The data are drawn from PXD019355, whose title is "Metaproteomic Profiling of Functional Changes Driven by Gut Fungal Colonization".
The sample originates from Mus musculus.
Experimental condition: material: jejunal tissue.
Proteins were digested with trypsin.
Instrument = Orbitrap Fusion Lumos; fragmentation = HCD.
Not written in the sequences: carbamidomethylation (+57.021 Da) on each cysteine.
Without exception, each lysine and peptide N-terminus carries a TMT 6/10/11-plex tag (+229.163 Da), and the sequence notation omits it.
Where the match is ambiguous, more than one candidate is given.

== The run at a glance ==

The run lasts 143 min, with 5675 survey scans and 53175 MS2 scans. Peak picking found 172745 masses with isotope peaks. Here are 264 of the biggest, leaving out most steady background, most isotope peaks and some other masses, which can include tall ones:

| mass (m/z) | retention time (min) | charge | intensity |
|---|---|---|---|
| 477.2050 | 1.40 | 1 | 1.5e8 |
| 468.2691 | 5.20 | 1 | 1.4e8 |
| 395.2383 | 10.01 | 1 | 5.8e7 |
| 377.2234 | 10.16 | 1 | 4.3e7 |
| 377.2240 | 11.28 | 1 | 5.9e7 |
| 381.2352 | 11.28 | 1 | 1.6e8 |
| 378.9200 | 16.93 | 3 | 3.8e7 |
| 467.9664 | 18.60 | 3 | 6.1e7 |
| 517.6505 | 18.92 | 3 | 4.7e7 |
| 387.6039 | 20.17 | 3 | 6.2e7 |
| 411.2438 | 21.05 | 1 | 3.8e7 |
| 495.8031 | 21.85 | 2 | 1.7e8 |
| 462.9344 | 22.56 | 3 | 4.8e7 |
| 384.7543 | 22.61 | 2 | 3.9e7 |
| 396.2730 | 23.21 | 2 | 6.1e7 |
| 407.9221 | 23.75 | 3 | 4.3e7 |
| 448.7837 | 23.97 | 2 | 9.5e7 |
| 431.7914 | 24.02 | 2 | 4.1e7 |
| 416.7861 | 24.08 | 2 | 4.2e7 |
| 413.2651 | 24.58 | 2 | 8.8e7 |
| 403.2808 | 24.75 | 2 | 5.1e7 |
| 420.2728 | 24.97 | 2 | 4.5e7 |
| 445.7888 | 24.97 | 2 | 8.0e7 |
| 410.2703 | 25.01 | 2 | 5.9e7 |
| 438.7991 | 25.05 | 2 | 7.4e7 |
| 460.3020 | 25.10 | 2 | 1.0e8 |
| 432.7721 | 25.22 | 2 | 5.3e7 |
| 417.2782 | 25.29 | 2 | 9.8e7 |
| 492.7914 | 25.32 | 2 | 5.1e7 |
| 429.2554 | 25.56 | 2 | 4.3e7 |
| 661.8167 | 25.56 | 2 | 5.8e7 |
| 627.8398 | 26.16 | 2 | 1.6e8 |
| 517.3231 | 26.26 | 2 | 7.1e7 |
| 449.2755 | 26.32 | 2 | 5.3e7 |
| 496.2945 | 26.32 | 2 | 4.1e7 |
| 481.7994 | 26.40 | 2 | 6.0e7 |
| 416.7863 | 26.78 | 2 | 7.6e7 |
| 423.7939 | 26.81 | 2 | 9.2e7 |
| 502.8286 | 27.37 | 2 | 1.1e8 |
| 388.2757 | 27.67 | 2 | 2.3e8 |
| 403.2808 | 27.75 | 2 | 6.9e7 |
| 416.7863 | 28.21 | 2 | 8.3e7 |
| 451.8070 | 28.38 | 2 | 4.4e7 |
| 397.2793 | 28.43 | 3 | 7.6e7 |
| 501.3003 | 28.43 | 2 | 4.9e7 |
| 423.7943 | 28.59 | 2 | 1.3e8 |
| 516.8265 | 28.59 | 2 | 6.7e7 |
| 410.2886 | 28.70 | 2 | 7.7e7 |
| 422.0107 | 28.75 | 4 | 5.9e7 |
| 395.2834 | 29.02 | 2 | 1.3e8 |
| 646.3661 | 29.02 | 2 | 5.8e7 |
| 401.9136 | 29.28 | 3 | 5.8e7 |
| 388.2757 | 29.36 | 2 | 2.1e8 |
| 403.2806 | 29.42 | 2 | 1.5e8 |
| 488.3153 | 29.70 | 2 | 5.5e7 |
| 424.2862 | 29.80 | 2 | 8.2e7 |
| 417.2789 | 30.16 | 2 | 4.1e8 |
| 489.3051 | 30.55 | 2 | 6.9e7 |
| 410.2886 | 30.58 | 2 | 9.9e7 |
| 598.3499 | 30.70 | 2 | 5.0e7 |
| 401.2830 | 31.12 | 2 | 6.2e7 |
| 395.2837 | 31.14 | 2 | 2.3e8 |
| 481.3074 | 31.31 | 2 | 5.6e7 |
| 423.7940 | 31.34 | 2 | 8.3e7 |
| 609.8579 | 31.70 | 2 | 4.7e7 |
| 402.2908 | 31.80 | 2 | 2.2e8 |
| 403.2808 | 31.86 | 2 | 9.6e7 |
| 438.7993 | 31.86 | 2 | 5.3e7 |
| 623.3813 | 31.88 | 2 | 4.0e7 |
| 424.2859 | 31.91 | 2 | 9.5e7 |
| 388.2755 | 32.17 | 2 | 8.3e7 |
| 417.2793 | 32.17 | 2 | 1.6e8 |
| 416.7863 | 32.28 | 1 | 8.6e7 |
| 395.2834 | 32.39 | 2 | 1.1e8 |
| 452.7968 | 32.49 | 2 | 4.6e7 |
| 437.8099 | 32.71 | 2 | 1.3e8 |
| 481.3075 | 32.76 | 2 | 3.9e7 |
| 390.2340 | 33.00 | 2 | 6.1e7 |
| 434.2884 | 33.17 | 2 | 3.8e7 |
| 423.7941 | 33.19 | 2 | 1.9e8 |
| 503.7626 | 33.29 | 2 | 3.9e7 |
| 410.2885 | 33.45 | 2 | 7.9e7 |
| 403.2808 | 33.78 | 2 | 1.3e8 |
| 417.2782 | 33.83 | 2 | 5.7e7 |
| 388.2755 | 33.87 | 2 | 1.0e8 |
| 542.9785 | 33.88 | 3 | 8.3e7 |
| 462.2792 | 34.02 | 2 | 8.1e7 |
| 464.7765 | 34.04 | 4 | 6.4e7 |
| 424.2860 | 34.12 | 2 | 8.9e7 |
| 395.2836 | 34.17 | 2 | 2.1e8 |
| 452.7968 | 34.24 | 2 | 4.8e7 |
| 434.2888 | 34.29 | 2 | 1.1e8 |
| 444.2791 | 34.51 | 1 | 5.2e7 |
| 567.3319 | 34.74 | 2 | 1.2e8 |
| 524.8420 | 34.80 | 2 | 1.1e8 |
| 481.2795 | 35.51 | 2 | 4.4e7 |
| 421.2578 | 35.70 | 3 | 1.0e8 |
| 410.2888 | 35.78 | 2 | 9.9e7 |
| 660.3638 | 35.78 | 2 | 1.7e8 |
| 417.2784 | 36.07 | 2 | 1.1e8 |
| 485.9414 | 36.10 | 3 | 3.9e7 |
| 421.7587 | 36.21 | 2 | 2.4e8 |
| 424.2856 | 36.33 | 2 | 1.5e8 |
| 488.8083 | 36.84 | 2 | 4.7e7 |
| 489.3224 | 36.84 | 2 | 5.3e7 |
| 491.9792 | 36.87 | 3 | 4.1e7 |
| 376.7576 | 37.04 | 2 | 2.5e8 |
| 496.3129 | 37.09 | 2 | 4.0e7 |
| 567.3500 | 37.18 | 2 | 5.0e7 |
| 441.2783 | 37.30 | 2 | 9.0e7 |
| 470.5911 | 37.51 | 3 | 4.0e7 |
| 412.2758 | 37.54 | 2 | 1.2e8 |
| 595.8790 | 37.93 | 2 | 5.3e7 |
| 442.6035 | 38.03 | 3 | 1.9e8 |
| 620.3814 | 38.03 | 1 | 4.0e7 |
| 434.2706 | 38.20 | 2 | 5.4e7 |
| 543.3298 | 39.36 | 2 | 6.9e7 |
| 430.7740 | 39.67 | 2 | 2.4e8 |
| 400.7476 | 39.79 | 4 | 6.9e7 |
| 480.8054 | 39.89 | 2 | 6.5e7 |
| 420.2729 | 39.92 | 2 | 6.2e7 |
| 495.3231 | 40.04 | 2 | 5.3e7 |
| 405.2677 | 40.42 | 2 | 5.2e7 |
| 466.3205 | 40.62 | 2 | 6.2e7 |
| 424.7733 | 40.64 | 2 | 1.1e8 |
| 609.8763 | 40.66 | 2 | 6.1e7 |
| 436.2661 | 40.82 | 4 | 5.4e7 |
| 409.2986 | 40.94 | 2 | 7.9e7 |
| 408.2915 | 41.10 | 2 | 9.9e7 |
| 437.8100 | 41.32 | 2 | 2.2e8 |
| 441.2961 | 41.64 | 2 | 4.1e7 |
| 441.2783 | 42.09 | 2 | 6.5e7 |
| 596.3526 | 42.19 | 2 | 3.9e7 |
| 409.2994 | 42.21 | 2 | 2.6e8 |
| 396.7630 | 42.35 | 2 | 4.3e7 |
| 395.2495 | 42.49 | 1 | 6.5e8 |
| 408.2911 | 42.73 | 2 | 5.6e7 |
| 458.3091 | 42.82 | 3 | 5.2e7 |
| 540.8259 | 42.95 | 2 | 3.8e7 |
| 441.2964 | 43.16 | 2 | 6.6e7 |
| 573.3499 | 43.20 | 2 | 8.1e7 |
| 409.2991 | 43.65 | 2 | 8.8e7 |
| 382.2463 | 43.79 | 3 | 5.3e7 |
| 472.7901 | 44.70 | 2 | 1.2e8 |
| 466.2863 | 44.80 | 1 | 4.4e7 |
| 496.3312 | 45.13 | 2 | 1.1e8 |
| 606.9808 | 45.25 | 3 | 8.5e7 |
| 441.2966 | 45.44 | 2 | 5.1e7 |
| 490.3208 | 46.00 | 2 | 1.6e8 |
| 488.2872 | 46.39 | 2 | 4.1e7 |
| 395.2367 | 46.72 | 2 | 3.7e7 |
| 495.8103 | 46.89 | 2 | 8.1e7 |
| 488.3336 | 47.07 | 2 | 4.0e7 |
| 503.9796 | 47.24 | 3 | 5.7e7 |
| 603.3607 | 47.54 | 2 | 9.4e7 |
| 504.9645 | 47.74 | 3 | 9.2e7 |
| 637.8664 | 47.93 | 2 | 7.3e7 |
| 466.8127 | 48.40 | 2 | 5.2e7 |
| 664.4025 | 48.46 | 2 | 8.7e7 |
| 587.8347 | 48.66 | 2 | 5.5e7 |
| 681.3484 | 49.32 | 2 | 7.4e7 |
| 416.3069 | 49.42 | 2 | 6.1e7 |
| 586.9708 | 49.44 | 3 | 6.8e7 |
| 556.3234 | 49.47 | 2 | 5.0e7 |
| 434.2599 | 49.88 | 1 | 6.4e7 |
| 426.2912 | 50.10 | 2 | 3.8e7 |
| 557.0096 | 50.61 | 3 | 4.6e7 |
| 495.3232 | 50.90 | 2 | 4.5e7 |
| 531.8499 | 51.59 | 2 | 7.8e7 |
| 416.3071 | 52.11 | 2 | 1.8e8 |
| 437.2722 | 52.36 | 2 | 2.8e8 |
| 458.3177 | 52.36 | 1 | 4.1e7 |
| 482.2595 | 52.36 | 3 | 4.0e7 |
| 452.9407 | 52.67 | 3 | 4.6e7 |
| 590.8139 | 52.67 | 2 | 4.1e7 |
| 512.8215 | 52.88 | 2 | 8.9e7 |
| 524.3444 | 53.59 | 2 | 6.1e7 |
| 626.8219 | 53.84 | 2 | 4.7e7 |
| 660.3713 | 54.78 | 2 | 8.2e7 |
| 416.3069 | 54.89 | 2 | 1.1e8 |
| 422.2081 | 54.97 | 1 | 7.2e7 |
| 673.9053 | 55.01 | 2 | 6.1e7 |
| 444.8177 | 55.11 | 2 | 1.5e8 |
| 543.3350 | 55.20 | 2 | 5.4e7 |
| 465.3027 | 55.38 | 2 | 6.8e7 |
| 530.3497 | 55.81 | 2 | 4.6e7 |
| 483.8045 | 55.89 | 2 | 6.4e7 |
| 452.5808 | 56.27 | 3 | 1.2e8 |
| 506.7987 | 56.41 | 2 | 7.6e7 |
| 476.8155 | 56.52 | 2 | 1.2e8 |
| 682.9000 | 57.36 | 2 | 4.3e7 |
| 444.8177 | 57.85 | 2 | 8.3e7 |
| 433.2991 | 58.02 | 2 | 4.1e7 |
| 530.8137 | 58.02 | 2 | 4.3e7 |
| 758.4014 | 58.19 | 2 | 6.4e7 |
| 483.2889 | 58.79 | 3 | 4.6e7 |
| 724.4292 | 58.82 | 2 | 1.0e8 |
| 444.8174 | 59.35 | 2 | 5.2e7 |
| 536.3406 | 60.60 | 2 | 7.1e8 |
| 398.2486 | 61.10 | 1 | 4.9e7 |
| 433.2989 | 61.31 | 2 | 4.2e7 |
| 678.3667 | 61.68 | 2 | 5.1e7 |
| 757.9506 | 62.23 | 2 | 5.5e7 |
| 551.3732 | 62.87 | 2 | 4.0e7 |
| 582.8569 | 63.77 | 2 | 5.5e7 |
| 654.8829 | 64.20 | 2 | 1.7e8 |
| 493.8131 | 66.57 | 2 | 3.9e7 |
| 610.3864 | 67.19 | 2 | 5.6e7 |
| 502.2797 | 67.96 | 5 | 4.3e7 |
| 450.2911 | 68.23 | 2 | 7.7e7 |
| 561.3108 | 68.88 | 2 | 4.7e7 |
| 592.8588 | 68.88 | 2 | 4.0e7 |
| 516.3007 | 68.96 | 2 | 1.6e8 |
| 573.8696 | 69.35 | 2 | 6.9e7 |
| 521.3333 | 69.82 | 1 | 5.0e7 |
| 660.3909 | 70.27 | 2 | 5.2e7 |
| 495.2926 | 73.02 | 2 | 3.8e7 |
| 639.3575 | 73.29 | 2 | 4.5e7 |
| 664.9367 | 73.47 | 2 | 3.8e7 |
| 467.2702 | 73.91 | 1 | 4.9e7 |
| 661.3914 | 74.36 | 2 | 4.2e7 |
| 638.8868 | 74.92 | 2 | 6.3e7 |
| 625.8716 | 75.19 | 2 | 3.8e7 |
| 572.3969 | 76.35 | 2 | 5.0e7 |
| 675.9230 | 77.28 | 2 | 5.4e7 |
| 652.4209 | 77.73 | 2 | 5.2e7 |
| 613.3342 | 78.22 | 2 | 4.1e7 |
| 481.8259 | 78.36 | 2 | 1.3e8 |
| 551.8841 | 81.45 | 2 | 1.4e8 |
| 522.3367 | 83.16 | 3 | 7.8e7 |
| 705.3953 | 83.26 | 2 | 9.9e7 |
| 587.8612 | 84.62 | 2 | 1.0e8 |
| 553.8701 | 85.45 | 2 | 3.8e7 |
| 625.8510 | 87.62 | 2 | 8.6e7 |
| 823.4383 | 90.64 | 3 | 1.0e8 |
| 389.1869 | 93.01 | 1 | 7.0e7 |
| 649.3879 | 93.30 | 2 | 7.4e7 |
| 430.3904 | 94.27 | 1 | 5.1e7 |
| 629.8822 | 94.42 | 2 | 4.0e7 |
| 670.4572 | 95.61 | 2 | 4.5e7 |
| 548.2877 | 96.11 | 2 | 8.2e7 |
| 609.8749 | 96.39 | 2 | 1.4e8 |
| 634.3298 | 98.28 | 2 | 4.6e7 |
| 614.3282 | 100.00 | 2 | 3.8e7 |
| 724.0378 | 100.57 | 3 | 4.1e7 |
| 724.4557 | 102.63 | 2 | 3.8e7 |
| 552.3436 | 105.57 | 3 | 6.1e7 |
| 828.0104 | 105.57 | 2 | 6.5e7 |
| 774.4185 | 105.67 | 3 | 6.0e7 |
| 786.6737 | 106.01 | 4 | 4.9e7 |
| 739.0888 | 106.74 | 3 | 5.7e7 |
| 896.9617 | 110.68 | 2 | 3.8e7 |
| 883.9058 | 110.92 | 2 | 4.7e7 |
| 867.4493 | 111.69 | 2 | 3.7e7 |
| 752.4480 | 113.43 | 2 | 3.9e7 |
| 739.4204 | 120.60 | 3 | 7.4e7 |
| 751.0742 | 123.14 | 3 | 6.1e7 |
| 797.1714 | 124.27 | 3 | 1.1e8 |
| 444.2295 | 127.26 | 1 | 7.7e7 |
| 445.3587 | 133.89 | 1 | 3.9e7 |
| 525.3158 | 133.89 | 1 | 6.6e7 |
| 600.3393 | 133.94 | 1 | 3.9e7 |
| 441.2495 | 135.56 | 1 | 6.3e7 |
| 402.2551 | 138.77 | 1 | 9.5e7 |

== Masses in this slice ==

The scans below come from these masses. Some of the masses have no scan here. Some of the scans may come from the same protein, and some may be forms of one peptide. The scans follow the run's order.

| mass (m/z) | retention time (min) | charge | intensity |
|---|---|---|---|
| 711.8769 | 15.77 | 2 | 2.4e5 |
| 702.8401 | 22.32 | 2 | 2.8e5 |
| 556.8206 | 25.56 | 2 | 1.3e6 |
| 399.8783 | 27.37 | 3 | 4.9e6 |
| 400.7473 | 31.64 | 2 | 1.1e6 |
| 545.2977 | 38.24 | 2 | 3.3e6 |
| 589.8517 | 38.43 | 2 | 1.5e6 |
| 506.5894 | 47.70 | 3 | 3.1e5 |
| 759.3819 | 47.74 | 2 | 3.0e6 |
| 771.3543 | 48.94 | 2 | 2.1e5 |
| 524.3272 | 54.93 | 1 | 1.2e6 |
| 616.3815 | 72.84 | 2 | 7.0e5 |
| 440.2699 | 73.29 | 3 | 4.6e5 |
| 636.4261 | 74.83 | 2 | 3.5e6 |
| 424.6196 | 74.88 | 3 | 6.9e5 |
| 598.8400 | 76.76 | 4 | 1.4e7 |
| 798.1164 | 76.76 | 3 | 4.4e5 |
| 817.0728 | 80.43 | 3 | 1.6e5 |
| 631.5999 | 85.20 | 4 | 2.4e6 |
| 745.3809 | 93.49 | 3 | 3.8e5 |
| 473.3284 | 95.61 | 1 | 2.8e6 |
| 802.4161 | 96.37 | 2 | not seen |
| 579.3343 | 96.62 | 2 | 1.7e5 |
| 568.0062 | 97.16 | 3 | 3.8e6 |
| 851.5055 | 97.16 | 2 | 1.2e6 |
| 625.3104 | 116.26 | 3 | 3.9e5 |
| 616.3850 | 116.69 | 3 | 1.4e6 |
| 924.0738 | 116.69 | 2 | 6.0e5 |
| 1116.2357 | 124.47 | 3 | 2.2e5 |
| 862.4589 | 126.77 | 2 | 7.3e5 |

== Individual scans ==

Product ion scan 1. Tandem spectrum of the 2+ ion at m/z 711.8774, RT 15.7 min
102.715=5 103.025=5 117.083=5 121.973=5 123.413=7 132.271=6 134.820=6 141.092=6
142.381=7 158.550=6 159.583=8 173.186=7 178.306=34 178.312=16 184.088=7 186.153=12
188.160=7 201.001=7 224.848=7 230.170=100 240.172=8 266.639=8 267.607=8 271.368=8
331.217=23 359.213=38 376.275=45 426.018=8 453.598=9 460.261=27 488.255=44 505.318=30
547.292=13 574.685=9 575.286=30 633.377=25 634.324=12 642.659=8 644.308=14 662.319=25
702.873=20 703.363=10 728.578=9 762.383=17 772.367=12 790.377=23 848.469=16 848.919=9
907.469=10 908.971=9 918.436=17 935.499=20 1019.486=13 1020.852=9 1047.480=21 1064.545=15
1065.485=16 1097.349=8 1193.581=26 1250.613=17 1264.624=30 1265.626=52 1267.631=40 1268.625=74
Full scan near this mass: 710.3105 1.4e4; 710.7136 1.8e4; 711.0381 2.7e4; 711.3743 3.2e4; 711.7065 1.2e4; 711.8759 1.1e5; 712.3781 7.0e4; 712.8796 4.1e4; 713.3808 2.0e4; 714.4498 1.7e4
Candidates:
1. EESSENAAK (favoured)
Explained peaks: 230.170 -> tag ion, 331.217 -> a1, 359.213 -> b1, 376.275 -> y1, 460.261 -> a2, 488.255 -> b2, 547.292 -> a3, 575.286 -> b3, 634.324 -> a4, 644.308 -> b4-H2O, 662.319 -> b4, 702.873 -> precursor-H2O^2, 703.363 -> precursor-NH3^2, 848.469 -> y6, 935.499 -> y7, 1019.486 -> a8, 1047.480 -> b8, 1064.545 -> y8

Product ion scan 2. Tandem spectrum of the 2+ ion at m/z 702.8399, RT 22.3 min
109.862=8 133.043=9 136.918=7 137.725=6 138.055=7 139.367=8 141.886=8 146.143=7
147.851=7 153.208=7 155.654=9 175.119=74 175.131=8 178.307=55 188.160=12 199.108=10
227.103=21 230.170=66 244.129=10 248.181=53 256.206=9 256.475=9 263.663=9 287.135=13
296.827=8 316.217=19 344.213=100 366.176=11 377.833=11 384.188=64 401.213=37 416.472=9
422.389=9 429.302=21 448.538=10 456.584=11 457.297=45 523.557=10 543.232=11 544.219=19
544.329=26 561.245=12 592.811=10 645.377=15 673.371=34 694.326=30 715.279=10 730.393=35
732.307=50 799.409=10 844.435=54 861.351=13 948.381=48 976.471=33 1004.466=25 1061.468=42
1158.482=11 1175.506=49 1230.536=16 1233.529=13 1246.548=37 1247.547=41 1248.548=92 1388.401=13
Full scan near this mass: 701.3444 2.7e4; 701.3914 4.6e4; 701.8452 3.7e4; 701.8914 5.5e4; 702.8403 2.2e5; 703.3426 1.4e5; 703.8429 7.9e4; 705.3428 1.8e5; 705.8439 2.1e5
Candidates:
1. NISEGNCPER (secure)
Explained peaks: 133.043 -> imm. C(cam), 175.119 -> y1, 199.108 -> internal-PE-CO, 227.103 -> internal-PE, 230.170 -> tag ion, 287.135 -> y2-NH3, 316.217 -> a1, 344.213 -> b1, 384.188 -> y3-NH3, 401.213 -> y3, 429.302 -> a2, 457.297 -> b2, 543.232 -> y4-H2O, 544.219 -> y4-NH3, 544.329 -> b3, 561.245 -> y4, 645.377 -> a4, 673.371 -> b4, 694.326 -> precursor-NH3^2, 715.279 -> y6-NH3, 730.393 -> b5, 732.307 -> y6, 844.435 -> b6, 861.351 -> y7, 948.381 -> y8, 976.471 -> a7, 1004.466 -> b7, 1061.468 -> y9

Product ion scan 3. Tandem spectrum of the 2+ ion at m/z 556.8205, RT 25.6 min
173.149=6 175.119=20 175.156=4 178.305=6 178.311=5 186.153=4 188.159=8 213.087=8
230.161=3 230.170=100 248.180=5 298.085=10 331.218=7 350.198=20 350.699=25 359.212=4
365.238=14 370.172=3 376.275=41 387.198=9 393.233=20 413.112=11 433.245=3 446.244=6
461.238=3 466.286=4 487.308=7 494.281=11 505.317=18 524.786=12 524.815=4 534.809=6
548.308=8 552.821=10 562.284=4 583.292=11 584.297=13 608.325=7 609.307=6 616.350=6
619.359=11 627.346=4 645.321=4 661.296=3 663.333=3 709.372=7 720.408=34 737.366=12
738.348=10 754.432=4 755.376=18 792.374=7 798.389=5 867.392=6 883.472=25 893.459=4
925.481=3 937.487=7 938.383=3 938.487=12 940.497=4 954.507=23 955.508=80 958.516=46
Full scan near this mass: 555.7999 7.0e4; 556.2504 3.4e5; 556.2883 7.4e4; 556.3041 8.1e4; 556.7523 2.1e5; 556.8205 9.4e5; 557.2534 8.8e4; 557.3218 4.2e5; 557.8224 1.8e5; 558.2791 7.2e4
Candidates: unassigned

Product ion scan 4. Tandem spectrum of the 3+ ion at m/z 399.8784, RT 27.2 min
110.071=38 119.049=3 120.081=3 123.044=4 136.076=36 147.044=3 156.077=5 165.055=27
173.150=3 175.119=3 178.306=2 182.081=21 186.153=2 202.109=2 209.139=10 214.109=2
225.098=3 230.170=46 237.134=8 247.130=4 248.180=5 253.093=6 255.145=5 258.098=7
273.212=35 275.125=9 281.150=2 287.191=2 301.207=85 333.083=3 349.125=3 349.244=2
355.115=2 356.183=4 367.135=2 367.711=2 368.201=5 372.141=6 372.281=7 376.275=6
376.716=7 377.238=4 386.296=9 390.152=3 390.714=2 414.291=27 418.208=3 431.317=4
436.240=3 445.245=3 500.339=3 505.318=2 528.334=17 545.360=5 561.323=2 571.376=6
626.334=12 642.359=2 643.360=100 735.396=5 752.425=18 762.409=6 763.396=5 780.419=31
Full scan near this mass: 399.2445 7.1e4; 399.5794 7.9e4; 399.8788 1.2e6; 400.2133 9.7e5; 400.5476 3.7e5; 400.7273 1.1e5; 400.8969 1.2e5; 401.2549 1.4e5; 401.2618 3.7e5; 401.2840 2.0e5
Candidates:
1. ALNDHHVY (secure)
Explained peaks: 110.071 -> imm. H, 136.076 -> imm. Y, 182.081 -> y1, 209.139 -> internal-HV-CO, 225.098 -> internal-DH-CO, 230.170 -> tag ion, 237.134 -> internal-HV, 247.130 -> internal-HH-CO, 253.093 -> internal-DH, 273.212 -> a1, 275.125 -> internal-HH, 281.150 -> y2, 301.207 -> b1, 367.135 -> internal-NDH, 386.296 -> a2, 390.152 -> internal-DHH, 390.714 -> b5^2, 414.291 -> b2, 418.208 -> y3, 500.339 -> a3, 528.334 -> b3, 626.334 -> b4-NH3, 643.360 -> b4, 752.425 -> a5, 762.409 -> b5-H2O, 763.396 -> b5-NH3, 780.419 -> b5

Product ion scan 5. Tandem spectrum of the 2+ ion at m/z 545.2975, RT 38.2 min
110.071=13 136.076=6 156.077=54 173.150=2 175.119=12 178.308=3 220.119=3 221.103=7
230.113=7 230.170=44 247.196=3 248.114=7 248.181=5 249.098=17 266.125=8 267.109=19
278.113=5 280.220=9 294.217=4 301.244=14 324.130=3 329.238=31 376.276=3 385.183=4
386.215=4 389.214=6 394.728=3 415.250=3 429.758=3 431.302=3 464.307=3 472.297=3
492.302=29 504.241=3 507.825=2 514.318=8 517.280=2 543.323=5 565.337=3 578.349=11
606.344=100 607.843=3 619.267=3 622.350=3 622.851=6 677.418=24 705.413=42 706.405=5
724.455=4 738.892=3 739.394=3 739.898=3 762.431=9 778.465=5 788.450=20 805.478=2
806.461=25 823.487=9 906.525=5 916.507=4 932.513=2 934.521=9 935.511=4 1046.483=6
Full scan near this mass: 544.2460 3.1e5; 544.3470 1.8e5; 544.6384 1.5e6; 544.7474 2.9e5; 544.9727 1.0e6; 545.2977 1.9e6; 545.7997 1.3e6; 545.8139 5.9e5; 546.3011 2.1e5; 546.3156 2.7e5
Candidates:
1. VYNVTQH (secure)
Explained peaks: 110.071 -> imm. H, 136.076 -> imm. Y, 156.077 -> y1, 230.113 -> internal-TQ, 230.170 -> tag ion, 266.125 -> y2-H2O, 267.109 -> y2-NH3, 278.113 -> internal-YN, 301.244 -> a1, 329.238 -> b1, 385.183 -> y3, 464.307 -> a2, 492.302 -> b2, 578.349 -> a3, 606.344 -> b3, 677.418 -> a4, 705.413 -> b4, 778.465 -> a5, 788.450 -> b5-H2O, 806.461 -> b5, 906.525 -> a6, 916.507 -> b6-H2O, 934.521 -> b6

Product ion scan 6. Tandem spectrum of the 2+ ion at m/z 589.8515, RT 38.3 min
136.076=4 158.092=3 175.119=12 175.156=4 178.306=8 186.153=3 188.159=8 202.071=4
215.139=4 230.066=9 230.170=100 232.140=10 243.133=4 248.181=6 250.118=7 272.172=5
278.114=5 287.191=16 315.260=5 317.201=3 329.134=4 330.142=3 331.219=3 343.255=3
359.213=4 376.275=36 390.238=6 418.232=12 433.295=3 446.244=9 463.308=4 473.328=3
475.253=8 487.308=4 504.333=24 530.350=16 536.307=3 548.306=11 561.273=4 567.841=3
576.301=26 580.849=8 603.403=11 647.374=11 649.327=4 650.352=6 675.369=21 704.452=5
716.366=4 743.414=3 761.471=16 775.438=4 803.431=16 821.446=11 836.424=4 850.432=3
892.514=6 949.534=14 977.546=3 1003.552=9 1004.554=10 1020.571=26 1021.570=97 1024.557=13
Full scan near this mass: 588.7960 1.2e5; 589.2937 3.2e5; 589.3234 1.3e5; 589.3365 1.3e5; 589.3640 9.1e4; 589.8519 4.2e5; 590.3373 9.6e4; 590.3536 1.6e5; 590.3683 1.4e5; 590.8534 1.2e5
Candidates:
1. GMGTVQK (secure)
Explained peaks: 230.170 -> tag ion, 287.191 -> b1, 376.275 -> y1, 390.238 -> a2, 418.232 -> b2, 475.253 -> b3, 487.308 -> y2-NH3, 504.333 -> y2, 548.306 -> a4, 576.301 -> b4, 580.849 -> precursor-H2O^2, 603.403 -> y3, 647.374 -> a5, 675.369 -> b5, 704.452 -> y4, 761.471 -> y5, 775.438 -> a6, 803.431 -> b6, 892.514 -> y6

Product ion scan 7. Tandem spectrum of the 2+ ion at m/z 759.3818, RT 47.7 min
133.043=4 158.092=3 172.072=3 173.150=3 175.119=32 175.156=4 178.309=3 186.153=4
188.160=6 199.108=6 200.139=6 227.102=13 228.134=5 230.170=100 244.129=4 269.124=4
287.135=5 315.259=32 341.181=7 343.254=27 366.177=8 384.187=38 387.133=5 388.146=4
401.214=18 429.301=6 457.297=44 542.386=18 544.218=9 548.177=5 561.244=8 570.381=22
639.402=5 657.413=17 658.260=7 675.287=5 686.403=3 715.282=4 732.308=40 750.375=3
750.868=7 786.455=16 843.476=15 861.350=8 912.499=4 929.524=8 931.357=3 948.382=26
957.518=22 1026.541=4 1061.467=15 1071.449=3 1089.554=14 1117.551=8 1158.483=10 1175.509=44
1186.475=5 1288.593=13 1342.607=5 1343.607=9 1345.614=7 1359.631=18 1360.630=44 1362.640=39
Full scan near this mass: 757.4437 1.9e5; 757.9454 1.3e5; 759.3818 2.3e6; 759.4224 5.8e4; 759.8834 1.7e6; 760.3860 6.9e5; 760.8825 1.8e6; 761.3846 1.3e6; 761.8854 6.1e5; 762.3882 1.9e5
Relative to scan 2, this peptide measures about 113.08 Da heavier. Shared peaks include that scan's y1, y3, y4, y6, y7, y8 and y9. Shifted by that mass: that scan's b1 to 457.297 (b2 here), b2 to 570.381 (b3 here), b3 to 657.413 (b4 here), b4 to 786.455 (b5 here), b5 to 843.476 (b6 here).
Candidates:
1. INISEGNCPER (secure)
Explained peaks: 133.043 -> imm. C(cam), 158.092 -> y1-NH3, 172.072 -> internal-GN, 175.119 -> y1, 199.108 -> internal-PE-CO, 200.139 -> internal-NI-CO, 227.102 -> internal-PE, 228.134 -> internal-NI, 230.170 -> tag ion, 287.135 -> y2-NH3, 315.259 -> a1, 343.254 -> b1, 384.187 -> y3-NH3, 387.133 -> internal-CPE, 388.146 -> internal-SEGN, 401.214 -> y3, 429.301 -> a2, 457.297 -> b2, 542.386 -> a3, 544.218 -> y4-NH3, 561.244 -> y4, 570.381 -> b3, 639.402 -> b4-H2O, 657.413 -> b4, 658.260 -> y5-NH3, 675.287 -> y5, 715.282 -> y6-NH3, 732.308 -> y6, 750.375 -> precursor-H2O^2, 750.868 -> precursor-NH3^2, 786.455 -> b5, 843.476 -> b6, 861.350 -> y7, 929.524 -> a7, 931.357 -> y8-NH3, 948.382 -> y8, 957.518 -> b7, 1061.467 -> y9, 1089.554 -> a8, 1117.551 -> b8, 1158.483 -> y10-NH3, 1175.509 -> y10

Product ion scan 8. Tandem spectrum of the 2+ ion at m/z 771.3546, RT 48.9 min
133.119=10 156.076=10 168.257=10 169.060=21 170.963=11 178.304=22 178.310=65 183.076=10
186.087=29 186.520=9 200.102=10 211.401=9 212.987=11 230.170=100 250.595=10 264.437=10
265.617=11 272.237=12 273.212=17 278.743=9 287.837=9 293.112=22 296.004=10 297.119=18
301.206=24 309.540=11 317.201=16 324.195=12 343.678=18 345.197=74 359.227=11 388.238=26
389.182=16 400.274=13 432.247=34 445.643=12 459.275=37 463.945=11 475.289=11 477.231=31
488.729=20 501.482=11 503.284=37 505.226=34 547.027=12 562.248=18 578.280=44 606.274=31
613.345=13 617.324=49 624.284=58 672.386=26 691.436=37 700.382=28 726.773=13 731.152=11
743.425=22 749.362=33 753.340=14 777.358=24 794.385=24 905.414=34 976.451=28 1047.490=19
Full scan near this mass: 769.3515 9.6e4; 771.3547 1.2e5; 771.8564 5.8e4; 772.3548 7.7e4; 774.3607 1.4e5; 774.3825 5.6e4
Candidates:
1. AMANCQAAQGQY (secure)
Explained peaks: 230.170 -> tag ion, 273.212 -> a1, 293.112 -> y2-NH3, 301.206 -> b1, 432.247 -> b2, 475.289 -> a3, 503.284 -> b3, 617.324 -> b4, 749.362 -> a5, 777.358 -> b5, 905.414 -> b6, 976.451 -> b7, 1047.490 -> b8

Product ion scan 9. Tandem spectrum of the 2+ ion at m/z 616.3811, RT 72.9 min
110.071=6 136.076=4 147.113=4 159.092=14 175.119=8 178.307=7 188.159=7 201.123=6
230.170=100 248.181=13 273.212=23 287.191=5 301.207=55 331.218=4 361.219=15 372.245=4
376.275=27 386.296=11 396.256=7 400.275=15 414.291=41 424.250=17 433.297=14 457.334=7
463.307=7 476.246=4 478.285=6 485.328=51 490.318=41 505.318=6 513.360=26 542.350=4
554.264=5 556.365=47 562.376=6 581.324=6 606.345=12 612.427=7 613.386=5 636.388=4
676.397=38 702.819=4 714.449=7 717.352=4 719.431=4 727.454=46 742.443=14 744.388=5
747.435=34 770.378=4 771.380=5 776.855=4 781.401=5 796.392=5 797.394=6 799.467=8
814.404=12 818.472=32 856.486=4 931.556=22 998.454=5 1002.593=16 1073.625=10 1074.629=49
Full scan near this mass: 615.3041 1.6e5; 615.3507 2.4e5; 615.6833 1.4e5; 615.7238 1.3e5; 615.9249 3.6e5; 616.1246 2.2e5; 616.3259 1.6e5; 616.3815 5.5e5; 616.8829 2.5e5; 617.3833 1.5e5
Candidates:
1. ALAAWGGK (secure)
Explained peaks: 159.092 -> imm. W, 230.170 -> tag ion, 273.212 -> a1, 301.207 -> b1, 376.275 -> y1, 386.296 -> a2, 414.291 -> b2, 433.297 -> y2, 457.334 -> a3, 485.328 -> b3, 490.318 -> y3, 556.365 -> b4, 676.397 -> y4, 714.449 -> a5, 742.443 -> b5, 747.435 -> y5, 799.467 -> b6, 818.472 -> y6, 856.486 -> b7, 931.556 -> y7

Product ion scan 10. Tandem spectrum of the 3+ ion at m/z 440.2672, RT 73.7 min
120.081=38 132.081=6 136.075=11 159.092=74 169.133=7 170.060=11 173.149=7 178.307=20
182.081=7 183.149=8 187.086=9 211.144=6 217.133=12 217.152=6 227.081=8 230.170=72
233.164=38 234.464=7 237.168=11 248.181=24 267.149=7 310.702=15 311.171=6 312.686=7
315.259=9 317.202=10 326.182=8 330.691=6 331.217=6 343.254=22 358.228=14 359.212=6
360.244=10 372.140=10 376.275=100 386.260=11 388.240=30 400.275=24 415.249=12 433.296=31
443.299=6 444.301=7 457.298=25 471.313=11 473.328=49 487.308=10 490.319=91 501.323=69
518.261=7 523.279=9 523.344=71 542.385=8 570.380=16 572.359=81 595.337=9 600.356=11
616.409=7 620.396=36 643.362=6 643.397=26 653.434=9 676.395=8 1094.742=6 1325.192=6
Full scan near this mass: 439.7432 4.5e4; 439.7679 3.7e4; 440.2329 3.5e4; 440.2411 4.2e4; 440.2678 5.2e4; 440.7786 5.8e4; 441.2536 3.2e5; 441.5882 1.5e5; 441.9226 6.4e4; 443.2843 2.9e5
Against scan 9, the neutral mass is about 87.03 Da heavier. Recurring here: that scan's y1, y2, y3 and y4. Moved by the same mass: scan 9's b1 to 388.240 (b2 here), b2 to 501.323 (b3 here), b3 to 572.359 (b4 here), b4 to 643.397 (b5 here).
Candidates:
1. SALAAWGGK (secure)
Explained peaks: 159.092 -> imm. W, 217.152 -> y2^2, 230.170 -> tag ion, 317.202 -> b1, 360.244 -> a2, 376.275 -> y1, 388.240 -> b2, 433.296 -> y2, 473.328 -> a3, 490.319 -> y3, 501.323 -> b3, 572.359 -> b4, 643.397 -> b5, 676.395 -> y4

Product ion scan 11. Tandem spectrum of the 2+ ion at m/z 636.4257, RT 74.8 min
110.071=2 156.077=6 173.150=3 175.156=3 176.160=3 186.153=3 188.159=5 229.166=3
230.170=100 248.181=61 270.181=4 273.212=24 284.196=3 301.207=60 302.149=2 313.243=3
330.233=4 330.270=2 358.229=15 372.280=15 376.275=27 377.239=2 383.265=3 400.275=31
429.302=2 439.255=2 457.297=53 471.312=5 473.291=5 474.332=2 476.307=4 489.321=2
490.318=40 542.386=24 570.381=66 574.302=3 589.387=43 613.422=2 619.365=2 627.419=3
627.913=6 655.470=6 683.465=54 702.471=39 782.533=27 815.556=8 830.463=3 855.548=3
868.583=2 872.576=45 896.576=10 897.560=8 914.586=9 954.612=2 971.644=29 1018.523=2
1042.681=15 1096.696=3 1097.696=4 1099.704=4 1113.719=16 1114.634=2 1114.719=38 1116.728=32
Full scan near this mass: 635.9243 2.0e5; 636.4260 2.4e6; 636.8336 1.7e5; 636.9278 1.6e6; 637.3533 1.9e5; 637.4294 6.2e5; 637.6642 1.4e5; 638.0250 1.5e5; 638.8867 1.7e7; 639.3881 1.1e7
Candidates:
1. AVGIIVNK (secure)
Explained peaks: 230.170 -> tag ion, 270.181 -> internal-VGI, 273.212 -> a1, 284.196 -> internal-GII, 301.207 -> b1, 372.280 -> a2, 376.275 -> y1, 383.265 -> internal-VGII, 400.275 -> b2, 429.302 -> a3, 457.297 -> b3, 473.291 -> y2-NH3, 490.318 -> y2, 542.386 -> a4, 570.381 -> b4, 589.387 -> y3, 627.419 -> precursor-H2O^2, 627.913 -> precursor-NH3^2, 655.470 -> a5, 683.465 -> b5, 702.471 -> y4, 782.533 -> b6, 815.556 -> y5, 855.548 -> y6-NH3, 868.583 -> a7, 872.576 -> y6, 896.576 -> b7, 954.612 -> y7-NH3, 971.644 -> y7

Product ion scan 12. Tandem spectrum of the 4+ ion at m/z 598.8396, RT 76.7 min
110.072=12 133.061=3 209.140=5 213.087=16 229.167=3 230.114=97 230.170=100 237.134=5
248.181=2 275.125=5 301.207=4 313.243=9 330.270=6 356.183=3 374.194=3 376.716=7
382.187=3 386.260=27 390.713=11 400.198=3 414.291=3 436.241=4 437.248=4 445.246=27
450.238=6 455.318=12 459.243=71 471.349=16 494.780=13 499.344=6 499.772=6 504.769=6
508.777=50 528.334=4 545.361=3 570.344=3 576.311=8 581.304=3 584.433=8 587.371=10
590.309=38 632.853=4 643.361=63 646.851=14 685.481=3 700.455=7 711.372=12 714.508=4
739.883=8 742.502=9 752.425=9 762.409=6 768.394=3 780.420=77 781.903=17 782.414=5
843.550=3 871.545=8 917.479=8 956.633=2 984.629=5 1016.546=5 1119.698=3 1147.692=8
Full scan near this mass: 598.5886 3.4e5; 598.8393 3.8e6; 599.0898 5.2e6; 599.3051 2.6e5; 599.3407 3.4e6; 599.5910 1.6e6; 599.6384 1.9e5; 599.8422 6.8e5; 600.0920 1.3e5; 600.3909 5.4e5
Compared with scan 4, this peptide measures about 1194.72 Da heavier. Recurring here: scan 4's b1, b2, b3, b4, b5 and b5^2.
Candidates:
1. ALNDHHVYLEGTLLKPN (secure)
Explained peaks: 110.072 -> imm. H, 133.061 -> y1, 209.140 -> internal-HV-CO, 213.087 -> y2-NH3, 230.114 -> y2, 230.170 -> tag ion, 237.134 -> internal-HV, 275.125 -> internal-HH, 301.207 -> b1, 374.194 -> internal-HHV, 390.713 -> b5^2, 400.198 -> internal-HVY, 414.291 -> b2, 450.238 -> b6-H2O^2, 455.318 -> internal-KP, 459.243 -> b6^2, 471.349 -> internal-LK, 499.772 -> b7-H2O^2, 508.777 -> b7^2, 528.334 -> b3, 570.344 -> y3-NH3, 581.304 -> b8-H2O^2, 584.433 -> internal-LLK, 587.371 -> y3, 590.309 -> b8^2, 643.361 -> b4, 646.851 -> b9^2, 685.481 -> internal-TLLK, 700.455 -> y4, 711.372 -> b10^2, 739.883 -> b11^2, 752.425 -> a5, 762.409 -> b5-H2O, 780.420 -> b5, 917.479 -> b6, 1016.546 -> b7

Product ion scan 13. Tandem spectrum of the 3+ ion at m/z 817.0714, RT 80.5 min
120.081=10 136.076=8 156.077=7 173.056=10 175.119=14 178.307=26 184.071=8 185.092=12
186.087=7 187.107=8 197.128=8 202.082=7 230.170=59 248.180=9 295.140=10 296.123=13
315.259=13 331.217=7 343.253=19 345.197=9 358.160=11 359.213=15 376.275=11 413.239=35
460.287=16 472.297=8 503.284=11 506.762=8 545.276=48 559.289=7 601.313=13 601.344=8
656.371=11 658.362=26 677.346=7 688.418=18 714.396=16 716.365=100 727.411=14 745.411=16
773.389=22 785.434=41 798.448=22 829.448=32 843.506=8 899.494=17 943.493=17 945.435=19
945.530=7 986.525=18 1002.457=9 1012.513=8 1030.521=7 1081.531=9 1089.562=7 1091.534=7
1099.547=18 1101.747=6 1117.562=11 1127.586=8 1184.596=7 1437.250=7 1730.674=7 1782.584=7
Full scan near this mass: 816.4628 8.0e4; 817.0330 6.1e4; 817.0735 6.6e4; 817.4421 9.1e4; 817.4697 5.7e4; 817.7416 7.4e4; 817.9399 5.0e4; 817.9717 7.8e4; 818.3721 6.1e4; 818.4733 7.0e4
Candidates:
1. LEEDINSSMTNSTAASRPPVT (secure)
Explained peaks: 230.170 -> tag ion, 315.259 -> a1, 343.253 -> b1, 358.160 -> internal-EDI, 413.239 -> y4, 472.297 -> b2, 601.313 -> y12^2, 601.344 -> b3, 656.371 -> y6, 716.365 -> b4, 727.411 -> y7, 798.448 -> y8, 829.448 -> b5, 899.494 -> y9, 943.493 -> b6, 986.525 -> y10, 1012.513 -> b7-H2O, 1030.521 -> b7, 1089.562 -> a8, 1099.547 -> b8-H2O, 1117.562 -> b8, 1184.596 -> y12-NH3

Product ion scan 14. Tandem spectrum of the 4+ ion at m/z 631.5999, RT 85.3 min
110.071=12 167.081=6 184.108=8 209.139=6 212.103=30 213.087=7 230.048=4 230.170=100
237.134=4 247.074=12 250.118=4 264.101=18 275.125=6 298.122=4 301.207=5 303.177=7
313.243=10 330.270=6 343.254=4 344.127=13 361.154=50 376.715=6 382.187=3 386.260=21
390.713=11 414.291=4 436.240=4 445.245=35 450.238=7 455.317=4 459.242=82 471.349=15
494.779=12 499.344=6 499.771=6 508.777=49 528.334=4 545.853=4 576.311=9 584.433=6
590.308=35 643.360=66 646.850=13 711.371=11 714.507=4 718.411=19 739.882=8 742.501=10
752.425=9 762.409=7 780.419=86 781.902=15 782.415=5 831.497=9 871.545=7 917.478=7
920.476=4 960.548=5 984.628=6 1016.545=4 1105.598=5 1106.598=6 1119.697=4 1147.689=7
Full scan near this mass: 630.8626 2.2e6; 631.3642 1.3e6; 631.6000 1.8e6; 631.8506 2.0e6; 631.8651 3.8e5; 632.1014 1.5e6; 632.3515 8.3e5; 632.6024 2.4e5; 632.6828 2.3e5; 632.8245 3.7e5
Against scan 12, this peptide measures about 131.04 Da heavier. Recurring here: scan 12's b6, b6^2, b7, b7^2, b8^2, b9^2, b10^2 and b11^2. Shifted by that mass: scan 12's y1 to 264.101 (y2 here), y2 to 361.154 (y3 here), y3 to 718.411 (y4 here), y4 to 831.497 (y5 here).
Candidates:
1. ALNDHHVYLEGTLLKPNM (secure)
Explained peaks: 110.071 -> imm. H, 184.108 -> internal-PN-CO, 209.139 -> internal-HV-CO, 212.103 -> internal-PN, 230.170 -> tag ion, 237.134 -> internal-HV, 247.074 -> y2-NH3, 264.101 -> y2, 275.125 -> internal-HH, 301.207 -> b1, 344.127 -> y3-NH3, 361.154 -> y3, 390.713 -> b5^2, 414.291 -> b2, 450.238 -> b6-H2O^2, 455.317 -> internal-KP, 459.242 -> b6^2, 471.349 -> internal-LK, 499.771 -> b7-H2O^2, 508.777 -> b7^2, 528.334 -> b3, 584.433 -> internal-LLK, 590.308 -> b8^2, 643.360 -> b4, 646.850 -> b9^2, 711.371 -> b10^2, 718.411 -> y4, 739.882 -> b11^2, 752.425 -> a5, 762.409 -> b5-H2O, 780.419 -> b5, 831.497 -> y5, 917.478 -> b6, 1016.545 -> b7

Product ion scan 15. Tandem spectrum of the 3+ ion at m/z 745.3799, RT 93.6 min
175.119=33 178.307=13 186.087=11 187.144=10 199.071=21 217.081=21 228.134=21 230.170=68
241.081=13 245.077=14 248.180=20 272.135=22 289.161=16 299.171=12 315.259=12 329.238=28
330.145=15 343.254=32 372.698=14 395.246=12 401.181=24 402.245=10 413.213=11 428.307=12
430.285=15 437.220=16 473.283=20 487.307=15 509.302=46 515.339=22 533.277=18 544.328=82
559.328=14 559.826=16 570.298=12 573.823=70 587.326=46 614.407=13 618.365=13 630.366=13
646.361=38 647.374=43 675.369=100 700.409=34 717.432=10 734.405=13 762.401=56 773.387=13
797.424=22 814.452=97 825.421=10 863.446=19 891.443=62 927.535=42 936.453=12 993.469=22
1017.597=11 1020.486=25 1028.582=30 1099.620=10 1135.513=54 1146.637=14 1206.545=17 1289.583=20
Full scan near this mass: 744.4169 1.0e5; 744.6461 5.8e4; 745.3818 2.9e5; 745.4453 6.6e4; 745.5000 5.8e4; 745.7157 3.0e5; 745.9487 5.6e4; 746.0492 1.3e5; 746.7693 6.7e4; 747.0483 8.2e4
Candidates:
1. LSGGMSEEDATLNLNAINR (secure)
Explained peaks: 175.119 -> y1, 186.087 -> internal-NA, 199.071 -> internal-SE-H2O, 217.081 -> internal-SE, 228.134 -> internal-LN, 230.170 -> tag ion, 245.077 -> internal-ED, 272.135 -> y2-NH3, 289.161 -> y2, 299.171 -> internal-LNA, 315.259 -> a1, 343.254 -> b1, 402.245 -> y3, 413.213 -> internal-NLNA, 430.285 -> b2, 473.283 -> y4, 487.307 -> b3, 544.328 -> b4, 570.298 -> y5-NH3, 587.326 -> y5, 647.374 -> a5, 675.369 -> b5, 700.409 -> y6, 734.405 -> a6, 762.401 -> b6, 797.424 -> y7-NH3, 814.452 -> y7, 863.446 -> a7, 891.443 -> b7, 927.535 -> y8, 1020.486 -> b8, 1028.582 -> y9, 1099.620 -> y10, 1135.513 -> b9, 1206.545 -> b10, 1289.583 -> b11-H2O

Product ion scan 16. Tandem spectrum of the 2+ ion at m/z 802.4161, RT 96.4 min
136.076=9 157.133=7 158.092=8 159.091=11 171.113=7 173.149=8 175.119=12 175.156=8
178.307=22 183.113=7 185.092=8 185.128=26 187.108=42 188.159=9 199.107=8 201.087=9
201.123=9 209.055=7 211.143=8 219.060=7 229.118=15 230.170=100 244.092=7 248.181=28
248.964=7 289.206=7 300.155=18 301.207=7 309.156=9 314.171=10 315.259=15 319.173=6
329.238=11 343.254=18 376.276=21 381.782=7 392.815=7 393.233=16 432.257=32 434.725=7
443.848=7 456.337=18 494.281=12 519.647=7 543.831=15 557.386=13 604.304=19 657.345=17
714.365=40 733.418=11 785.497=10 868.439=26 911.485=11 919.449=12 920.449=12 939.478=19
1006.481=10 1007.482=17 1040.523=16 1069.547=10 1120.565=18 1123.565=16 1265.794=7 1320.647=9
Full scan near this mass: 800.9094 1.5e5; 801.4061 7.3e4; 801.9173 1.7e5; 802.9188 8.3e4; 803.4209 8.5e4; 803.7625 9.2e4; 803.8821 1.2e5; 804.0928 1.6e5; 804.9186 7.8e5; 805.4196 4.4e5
Candidates: none found

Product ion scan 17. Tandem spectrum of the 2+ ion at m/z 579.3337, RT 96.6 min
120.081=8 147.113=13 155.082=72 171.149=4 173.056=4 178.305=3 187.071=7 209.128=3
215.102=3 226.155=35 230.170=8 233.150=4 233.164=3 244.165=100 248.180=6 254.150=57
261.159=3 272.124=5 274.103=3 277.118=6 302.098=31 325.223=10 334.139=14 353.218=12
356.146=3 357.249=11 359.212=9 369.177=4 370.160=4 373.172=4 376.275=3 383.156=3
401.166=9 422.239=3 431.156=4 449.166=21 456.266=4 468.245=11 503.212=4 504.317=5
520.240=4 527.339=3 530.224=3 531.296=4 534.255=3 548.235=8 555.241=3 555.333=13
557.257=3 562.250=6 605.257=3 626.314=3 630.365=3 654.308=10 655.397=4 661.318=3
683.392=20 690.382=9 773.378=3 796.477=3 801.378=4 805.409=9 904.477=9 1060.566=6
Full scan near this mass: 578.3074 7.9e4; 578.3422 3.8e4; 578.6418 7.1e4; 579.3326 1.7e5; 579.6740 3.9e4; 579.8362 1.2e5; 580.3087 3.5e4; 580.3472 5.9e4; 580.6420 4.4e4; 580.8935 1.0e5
Candidates:
1. EPVQLETL (favoured)
Explained peaks: 230.170 -> tag ion, 233.150 -> y2, 359.212 -> b1, 456.266 -> b2, 527.339 -> a3, 555.333 -> b3, 655.397 -> a4, 683.392 -> b4, 796.477 -> b5

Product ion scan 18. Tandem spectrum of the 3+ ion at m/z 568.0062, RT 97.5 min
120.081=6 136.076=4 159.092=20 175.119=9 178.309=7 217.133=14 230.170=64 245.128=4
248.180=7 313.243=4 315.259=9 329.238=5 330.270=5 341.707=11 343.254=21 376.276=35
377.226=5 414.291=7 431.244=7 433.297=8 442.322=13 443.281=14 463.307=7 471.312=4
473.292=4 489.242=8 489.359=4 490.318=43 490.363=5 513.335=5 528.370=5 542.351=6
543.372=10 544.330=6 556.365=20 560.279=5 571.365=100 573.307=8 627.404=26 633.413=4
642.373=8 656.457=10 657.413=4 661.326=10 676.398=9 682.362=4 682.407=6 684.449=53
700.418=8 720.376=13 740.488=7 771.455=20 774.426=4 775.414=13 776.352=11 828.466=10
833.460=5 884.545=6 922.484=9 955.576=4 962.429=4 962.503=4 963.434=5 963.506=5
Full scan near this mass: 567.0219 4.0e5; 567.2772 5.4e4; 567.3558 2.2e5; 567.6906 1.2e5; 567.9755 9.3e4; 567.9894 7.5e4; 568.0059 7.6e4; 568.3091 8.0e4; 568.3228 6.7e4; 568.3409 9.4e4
Against scan 10, the neutral mass is about 383.22 Da heavier. The peaks in common include scan 10's y1, y2, y3 and y4. Moved by the same mass: that scan's b1 to 700.418 (b5 here), b2 to 771.455 (b6 here), b3 to 884.545 (b7 here), b4 to 955.576 (b8 here).
Candidates:
1. ALQASALAAWGGK (probable)
Explained peaks: 159.092 -> imm. W, 230.170 -> tag ion, 376.276 -> y1, 414.291 -> b2, 433.297 -> y2, 473.292 -> y3-NH3, 490.318 -> y3, 542.351 -> b3, 676.398 -> y4, 682.407 -> b5-H2O, 700.418 -> b5, 771.455 -> b6, 884.545 -> b7, 955.576 -> b8

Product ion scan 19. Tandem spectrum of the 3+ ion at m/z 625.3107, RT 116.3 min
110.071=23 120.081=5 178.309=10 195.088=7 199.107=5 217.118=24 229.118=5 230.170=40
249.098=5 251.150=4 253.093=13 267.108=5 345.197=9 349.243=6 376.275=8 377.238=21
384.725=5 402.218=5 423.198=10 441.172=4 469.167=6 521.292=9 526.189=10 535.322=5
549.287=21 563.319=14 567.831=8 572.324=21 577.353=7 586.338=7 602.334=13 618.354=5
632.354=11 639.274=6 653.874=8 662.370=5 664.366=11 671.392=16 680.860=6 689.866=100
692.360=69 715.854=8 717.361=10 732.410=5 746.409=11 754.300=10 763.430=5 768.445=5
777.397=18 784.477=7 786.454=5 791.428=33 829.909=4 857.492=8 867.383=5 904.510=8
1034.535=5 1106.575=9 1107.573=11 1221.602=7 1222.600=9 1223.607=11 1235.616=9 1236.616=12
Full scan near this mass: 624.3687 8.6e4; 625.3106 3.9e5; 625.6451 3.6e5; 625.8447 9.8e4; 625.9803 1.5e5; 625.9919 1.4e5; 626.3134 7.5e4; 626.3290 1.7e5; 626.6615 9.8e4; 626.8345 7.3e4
Candidates: not identified

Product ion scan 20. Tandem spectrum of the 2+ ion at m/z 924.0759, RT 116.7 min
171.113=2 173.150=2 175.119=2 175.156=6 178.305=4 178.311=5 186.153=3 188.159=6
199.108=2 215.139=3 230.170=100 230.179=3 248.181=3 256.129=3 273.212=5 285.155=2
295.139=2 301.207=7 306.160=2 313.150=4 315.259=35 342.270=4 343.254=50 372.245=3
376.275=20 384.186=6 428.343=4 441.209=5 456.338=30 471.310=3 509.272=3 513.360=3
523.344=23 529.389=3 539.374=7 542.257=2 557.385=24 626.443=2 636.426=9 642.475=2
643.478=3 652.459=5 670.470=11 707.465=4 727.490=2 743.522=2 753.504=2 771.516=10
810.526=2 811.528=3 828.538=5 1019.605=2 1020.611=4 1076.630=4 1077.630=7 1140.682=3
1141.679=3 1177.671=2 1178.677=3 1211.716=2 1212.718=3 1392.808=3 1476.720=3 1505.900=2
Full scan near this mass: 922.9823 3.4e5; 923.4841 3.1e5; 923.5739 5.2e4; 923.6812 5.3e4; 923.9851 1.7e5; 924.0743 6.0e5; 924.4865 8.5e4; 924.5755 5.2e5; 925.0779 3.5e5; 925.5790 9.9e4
Candidates:
1. IITLTGPTNAIFK (secure)
Explained peaks: 171.113 -> internal-PT-CO, 199.108 -> internal-PT, 215.139 -> internal-IT, 230.170 -> tag ion, 256.129 -> internal-TGP, 295.139 -> internal-PTN-H2O, 313.150 -> internal-PTN, 315.259 -> a1, 343.254 -> b1, 376.275 -> y1, 384.186 -> internal-PTNA, 428.343 -> a2, 456.338 -> b2, 523.344 -> y2, 529.389 -> a3, 539.374 -> b3-H2O, 557.385 -> b3, 636.426 -> y3, 642.475 -> a4, 652.459 -> b4-H2O, 670.470 -> b4, 707.465 -> y4, 743.522 -> a5, 753.504 -> b5-H2O, 771.516 -> b5, 810.526 -> b6-H2O, 828.538 -> b6, 1019.605 -> y7, 1076.630 -> y8, 1140.682 -> b9, 1141.679 -> b9 M+1, 1177.671 -> y9, 1178.677 -> y9 M+1, 1211.716 -> b10

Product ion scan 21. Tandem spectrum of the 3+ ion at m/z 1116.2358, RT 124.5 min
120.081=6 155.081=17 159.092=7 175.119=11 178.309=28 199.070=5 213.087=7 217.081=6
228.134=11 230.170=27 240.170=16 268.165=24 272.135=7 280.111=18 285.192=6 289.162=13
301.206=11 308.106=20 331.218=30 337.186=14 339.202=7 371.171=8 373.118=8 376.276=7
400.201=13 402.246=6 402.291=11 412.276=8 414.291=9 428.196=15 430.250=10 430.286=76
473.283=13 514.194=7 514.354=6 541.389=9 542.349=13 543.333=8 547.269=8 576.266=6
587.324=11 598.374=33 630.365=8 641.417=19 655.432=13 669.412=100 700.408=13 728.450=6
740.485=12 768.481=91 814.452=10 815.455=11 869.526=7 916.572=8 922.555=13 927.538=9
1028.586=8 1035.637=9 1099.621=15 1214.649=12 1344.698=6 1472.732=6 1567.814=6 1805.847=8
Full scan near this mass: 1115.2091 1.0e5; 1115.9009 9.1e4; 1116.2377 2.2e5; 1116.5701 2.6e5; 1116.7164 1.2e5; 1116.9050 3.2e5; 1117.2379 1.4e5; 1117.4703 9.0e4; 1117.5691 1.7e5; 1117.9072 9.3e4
Against scan 15, this peptide measures about 1112.57 Da heavier. The peaks in common include that scan's y3, y4, y5, y6, y7, y8, y9 and y10.
Candidates:
1. TVPAAVPGICFLSGGMSEEDATLNLNAINR (secure)
Explained peaks: 120.081 -> imm. F, 155.081 -> internal-PG, 175.119 -> y1, 199.070 -> internal-SE-H2O, 217.081 -> internal-SE, 228.134 -> internal-LN, 230.170 -> tag ion, 268.165 -> internal-VPA, 272.135 -> y2-NH3, 280.111 -> internal-CF-CO, 289.162 -> y2, 308.106 -> internal-CF, 331.218 -> b1, 339.202 -> internal-VPAA, 402.246 -> y3, 402.291 -> a2, 412.276 -> b2-H2O, 428.196 -> internal-PGIC, 430.286 -> b2, 473.283 -> y4, 587.324 -> y5, 598.374 -> b4, 641.417 -> a5, 669.412 -> b5, 700.408 -> y6, 740.485 -> a6, 768.481 -> b6, 814.452 -> y7, 922.555 -> b8, 927.538 -> y8, 1028.586 -> y9, 1035.637 -> b9, 1099.621 -> y10, 1214.649 -> y11, 1472.732 -> y13

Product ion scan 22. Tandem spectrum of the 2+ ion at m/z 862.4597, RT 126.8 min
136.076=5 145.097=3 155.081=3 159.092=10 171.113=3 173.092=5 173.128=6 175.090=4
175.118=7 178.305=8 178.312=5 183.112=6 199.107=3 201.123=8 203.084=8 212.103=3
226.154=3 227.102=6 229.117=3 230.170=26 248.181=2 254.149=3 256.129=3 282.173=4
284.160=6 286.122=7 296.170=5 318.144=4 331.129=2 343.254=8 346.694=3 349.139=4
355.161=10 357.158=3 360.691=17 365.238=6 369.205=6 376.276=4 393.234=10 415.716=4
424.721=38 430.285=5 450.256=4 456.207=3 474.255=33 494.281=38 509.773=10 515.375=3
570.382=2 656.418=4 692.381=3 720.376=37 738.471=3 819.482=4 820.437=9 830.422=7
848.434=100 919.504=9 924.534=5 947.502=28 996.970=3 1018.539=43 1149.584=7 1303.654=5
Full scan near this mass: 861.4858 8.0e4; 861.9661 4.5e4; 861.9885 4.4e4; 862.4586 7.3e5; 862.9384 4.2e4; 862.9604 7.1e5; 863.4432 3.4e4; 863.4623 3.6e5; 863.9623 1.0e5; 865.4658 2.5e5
Candidates:
1. YTPEQVAMATVTAL (secure)
Explained peaks: 136.076 -> imm. Y, 145.097 -> internal-AT-CO, 155.081 -> internal-AT-H2O, 171.113 -> internal-VA, 173.092 -> internal-AT, 173.128 -> internal-TV-CO, 175.090 -> internal-AM-CO, 183.112 -> internal-TV-H2O, 199.107 -> internal-TP, 201.123 -> internal-TV, 203.084 -> internal-AM, 227.102 -> internal-PE, 230.170 -> tag ion, 355.161 -> internal-PEQ, 365.238 -> a1, 393.234 -> b1, 456.207 -> internal-TPEQ, 494.281 -> b2, 692.381 -> a4, 720.376 -> b4, 820.437 -> a5, 830.422 -> b5-H2O, 848.434 -> b5, 919.504 -> a6, 947.502 -> b6, 1018.539 -> b7, 1149.584 -> b8, 1303.654 -> b10-H2O

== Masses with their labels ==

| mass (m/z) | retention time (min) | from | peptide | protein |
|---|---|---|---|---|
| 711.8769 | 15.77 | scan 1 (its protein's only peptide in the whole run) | EESSENAAK (uncertain) | Nrf1, if the peptide is right (rests on one peptide) |
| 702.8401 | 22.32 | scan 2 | NISEGNCPER | Pcbp1 (or a close relative) |
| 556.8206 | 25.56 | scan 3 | no label | - |
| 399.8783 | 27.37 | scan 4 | ALNDHHVY | Aldob |
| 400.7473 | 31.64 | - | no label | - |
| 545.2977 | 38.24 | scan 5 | VYNVTQH | Rpl21 |
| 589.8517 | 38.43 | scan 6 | GMGTVQK | Rpl21 |
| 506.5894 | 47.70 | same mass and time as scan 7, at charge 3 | INISEGNCPER | Pcbp1 (or a close relative) |
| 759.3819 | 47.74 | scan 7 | INISEGNCPER | Pcbp1 (or a close relative) |
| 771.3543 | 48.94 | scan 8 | AMANCQAAQGQY | Aldob |
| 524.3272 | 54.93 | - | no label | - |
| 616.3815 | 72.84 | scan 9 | ALAAWGGK | Aldob |
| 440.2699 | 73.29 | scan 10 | SALAAWGGK | Aldob |
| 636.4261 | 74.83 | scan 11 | AVGIIVNK | Rpl21 |
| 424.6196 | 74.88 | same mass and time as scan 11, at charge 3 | AVGIIVNK | Rpl21 |
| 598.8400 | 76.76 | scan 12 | ALNDHHVYLEGTLLKPN | Aldob |
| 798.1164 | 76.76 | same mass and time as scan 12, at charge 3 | ALNDHHVYLEGTLLKPN | Aldob |
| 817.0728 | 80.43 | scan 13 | LEEDINSSMTNSTAASRPPVT | Pcbp1 |
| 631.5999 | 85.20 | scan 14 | ALNDHHVYLEGTLLKPNM | Aldob |
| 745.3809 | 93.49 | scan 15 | LSGGMSEEDATLNLNAINR | Aldob |
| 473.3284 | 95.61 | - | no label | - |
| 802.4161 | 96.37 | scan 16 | no label | - |
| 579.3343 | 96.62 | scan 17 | EPVQLETL (uncertain) | Snrpd1, if the peptide is right |
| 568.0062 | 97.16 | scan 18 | ALQASALAAWGGK | Aldob |
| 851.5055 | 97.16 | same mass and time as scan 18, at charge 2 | ALQASALAAWGGK | Aldob |
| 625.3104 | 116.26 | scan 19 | no label | - |
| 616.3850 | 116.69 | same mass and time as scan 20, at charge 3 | IITLTGPTNAIFK | Pcbp1 |
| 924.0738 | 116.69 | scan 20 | IITLTGPTNAIFK | Pcbp1 |
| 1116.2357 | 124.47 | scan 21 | TVPAAVPGICFLSGGMSEEDATLNLNAINR | Aldob |
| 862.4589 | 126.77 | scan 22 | YTPEQVAMATVTAL | Aldob |

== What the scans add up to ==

- Scans 2, 7, 13 and 20: 4 peptides of Poly(rC)-binding protein 1 (Pcbp1, P60335). These scans cover residues 47-70 and 79-99 of its 356 residues. 2 of the peptides could also come from a close relative.
- Scans 4, 8, 9, 10, 12, 14, 15, 18, 21 and 22: 10 peptides of Fructose-bisphosphate aldolase B (Aldob, Q91Y97). These scans cover residues 216-233, 244-257, 260-289, 305-317 and 332-343 of its 364 residues.
- Scans 5, 6 and 11: 3 peptides of Large ribosomal subunit protein eL21 (Rpl21, O09167). These scans cover residues 44-50 and 64-78 of its 160 residues.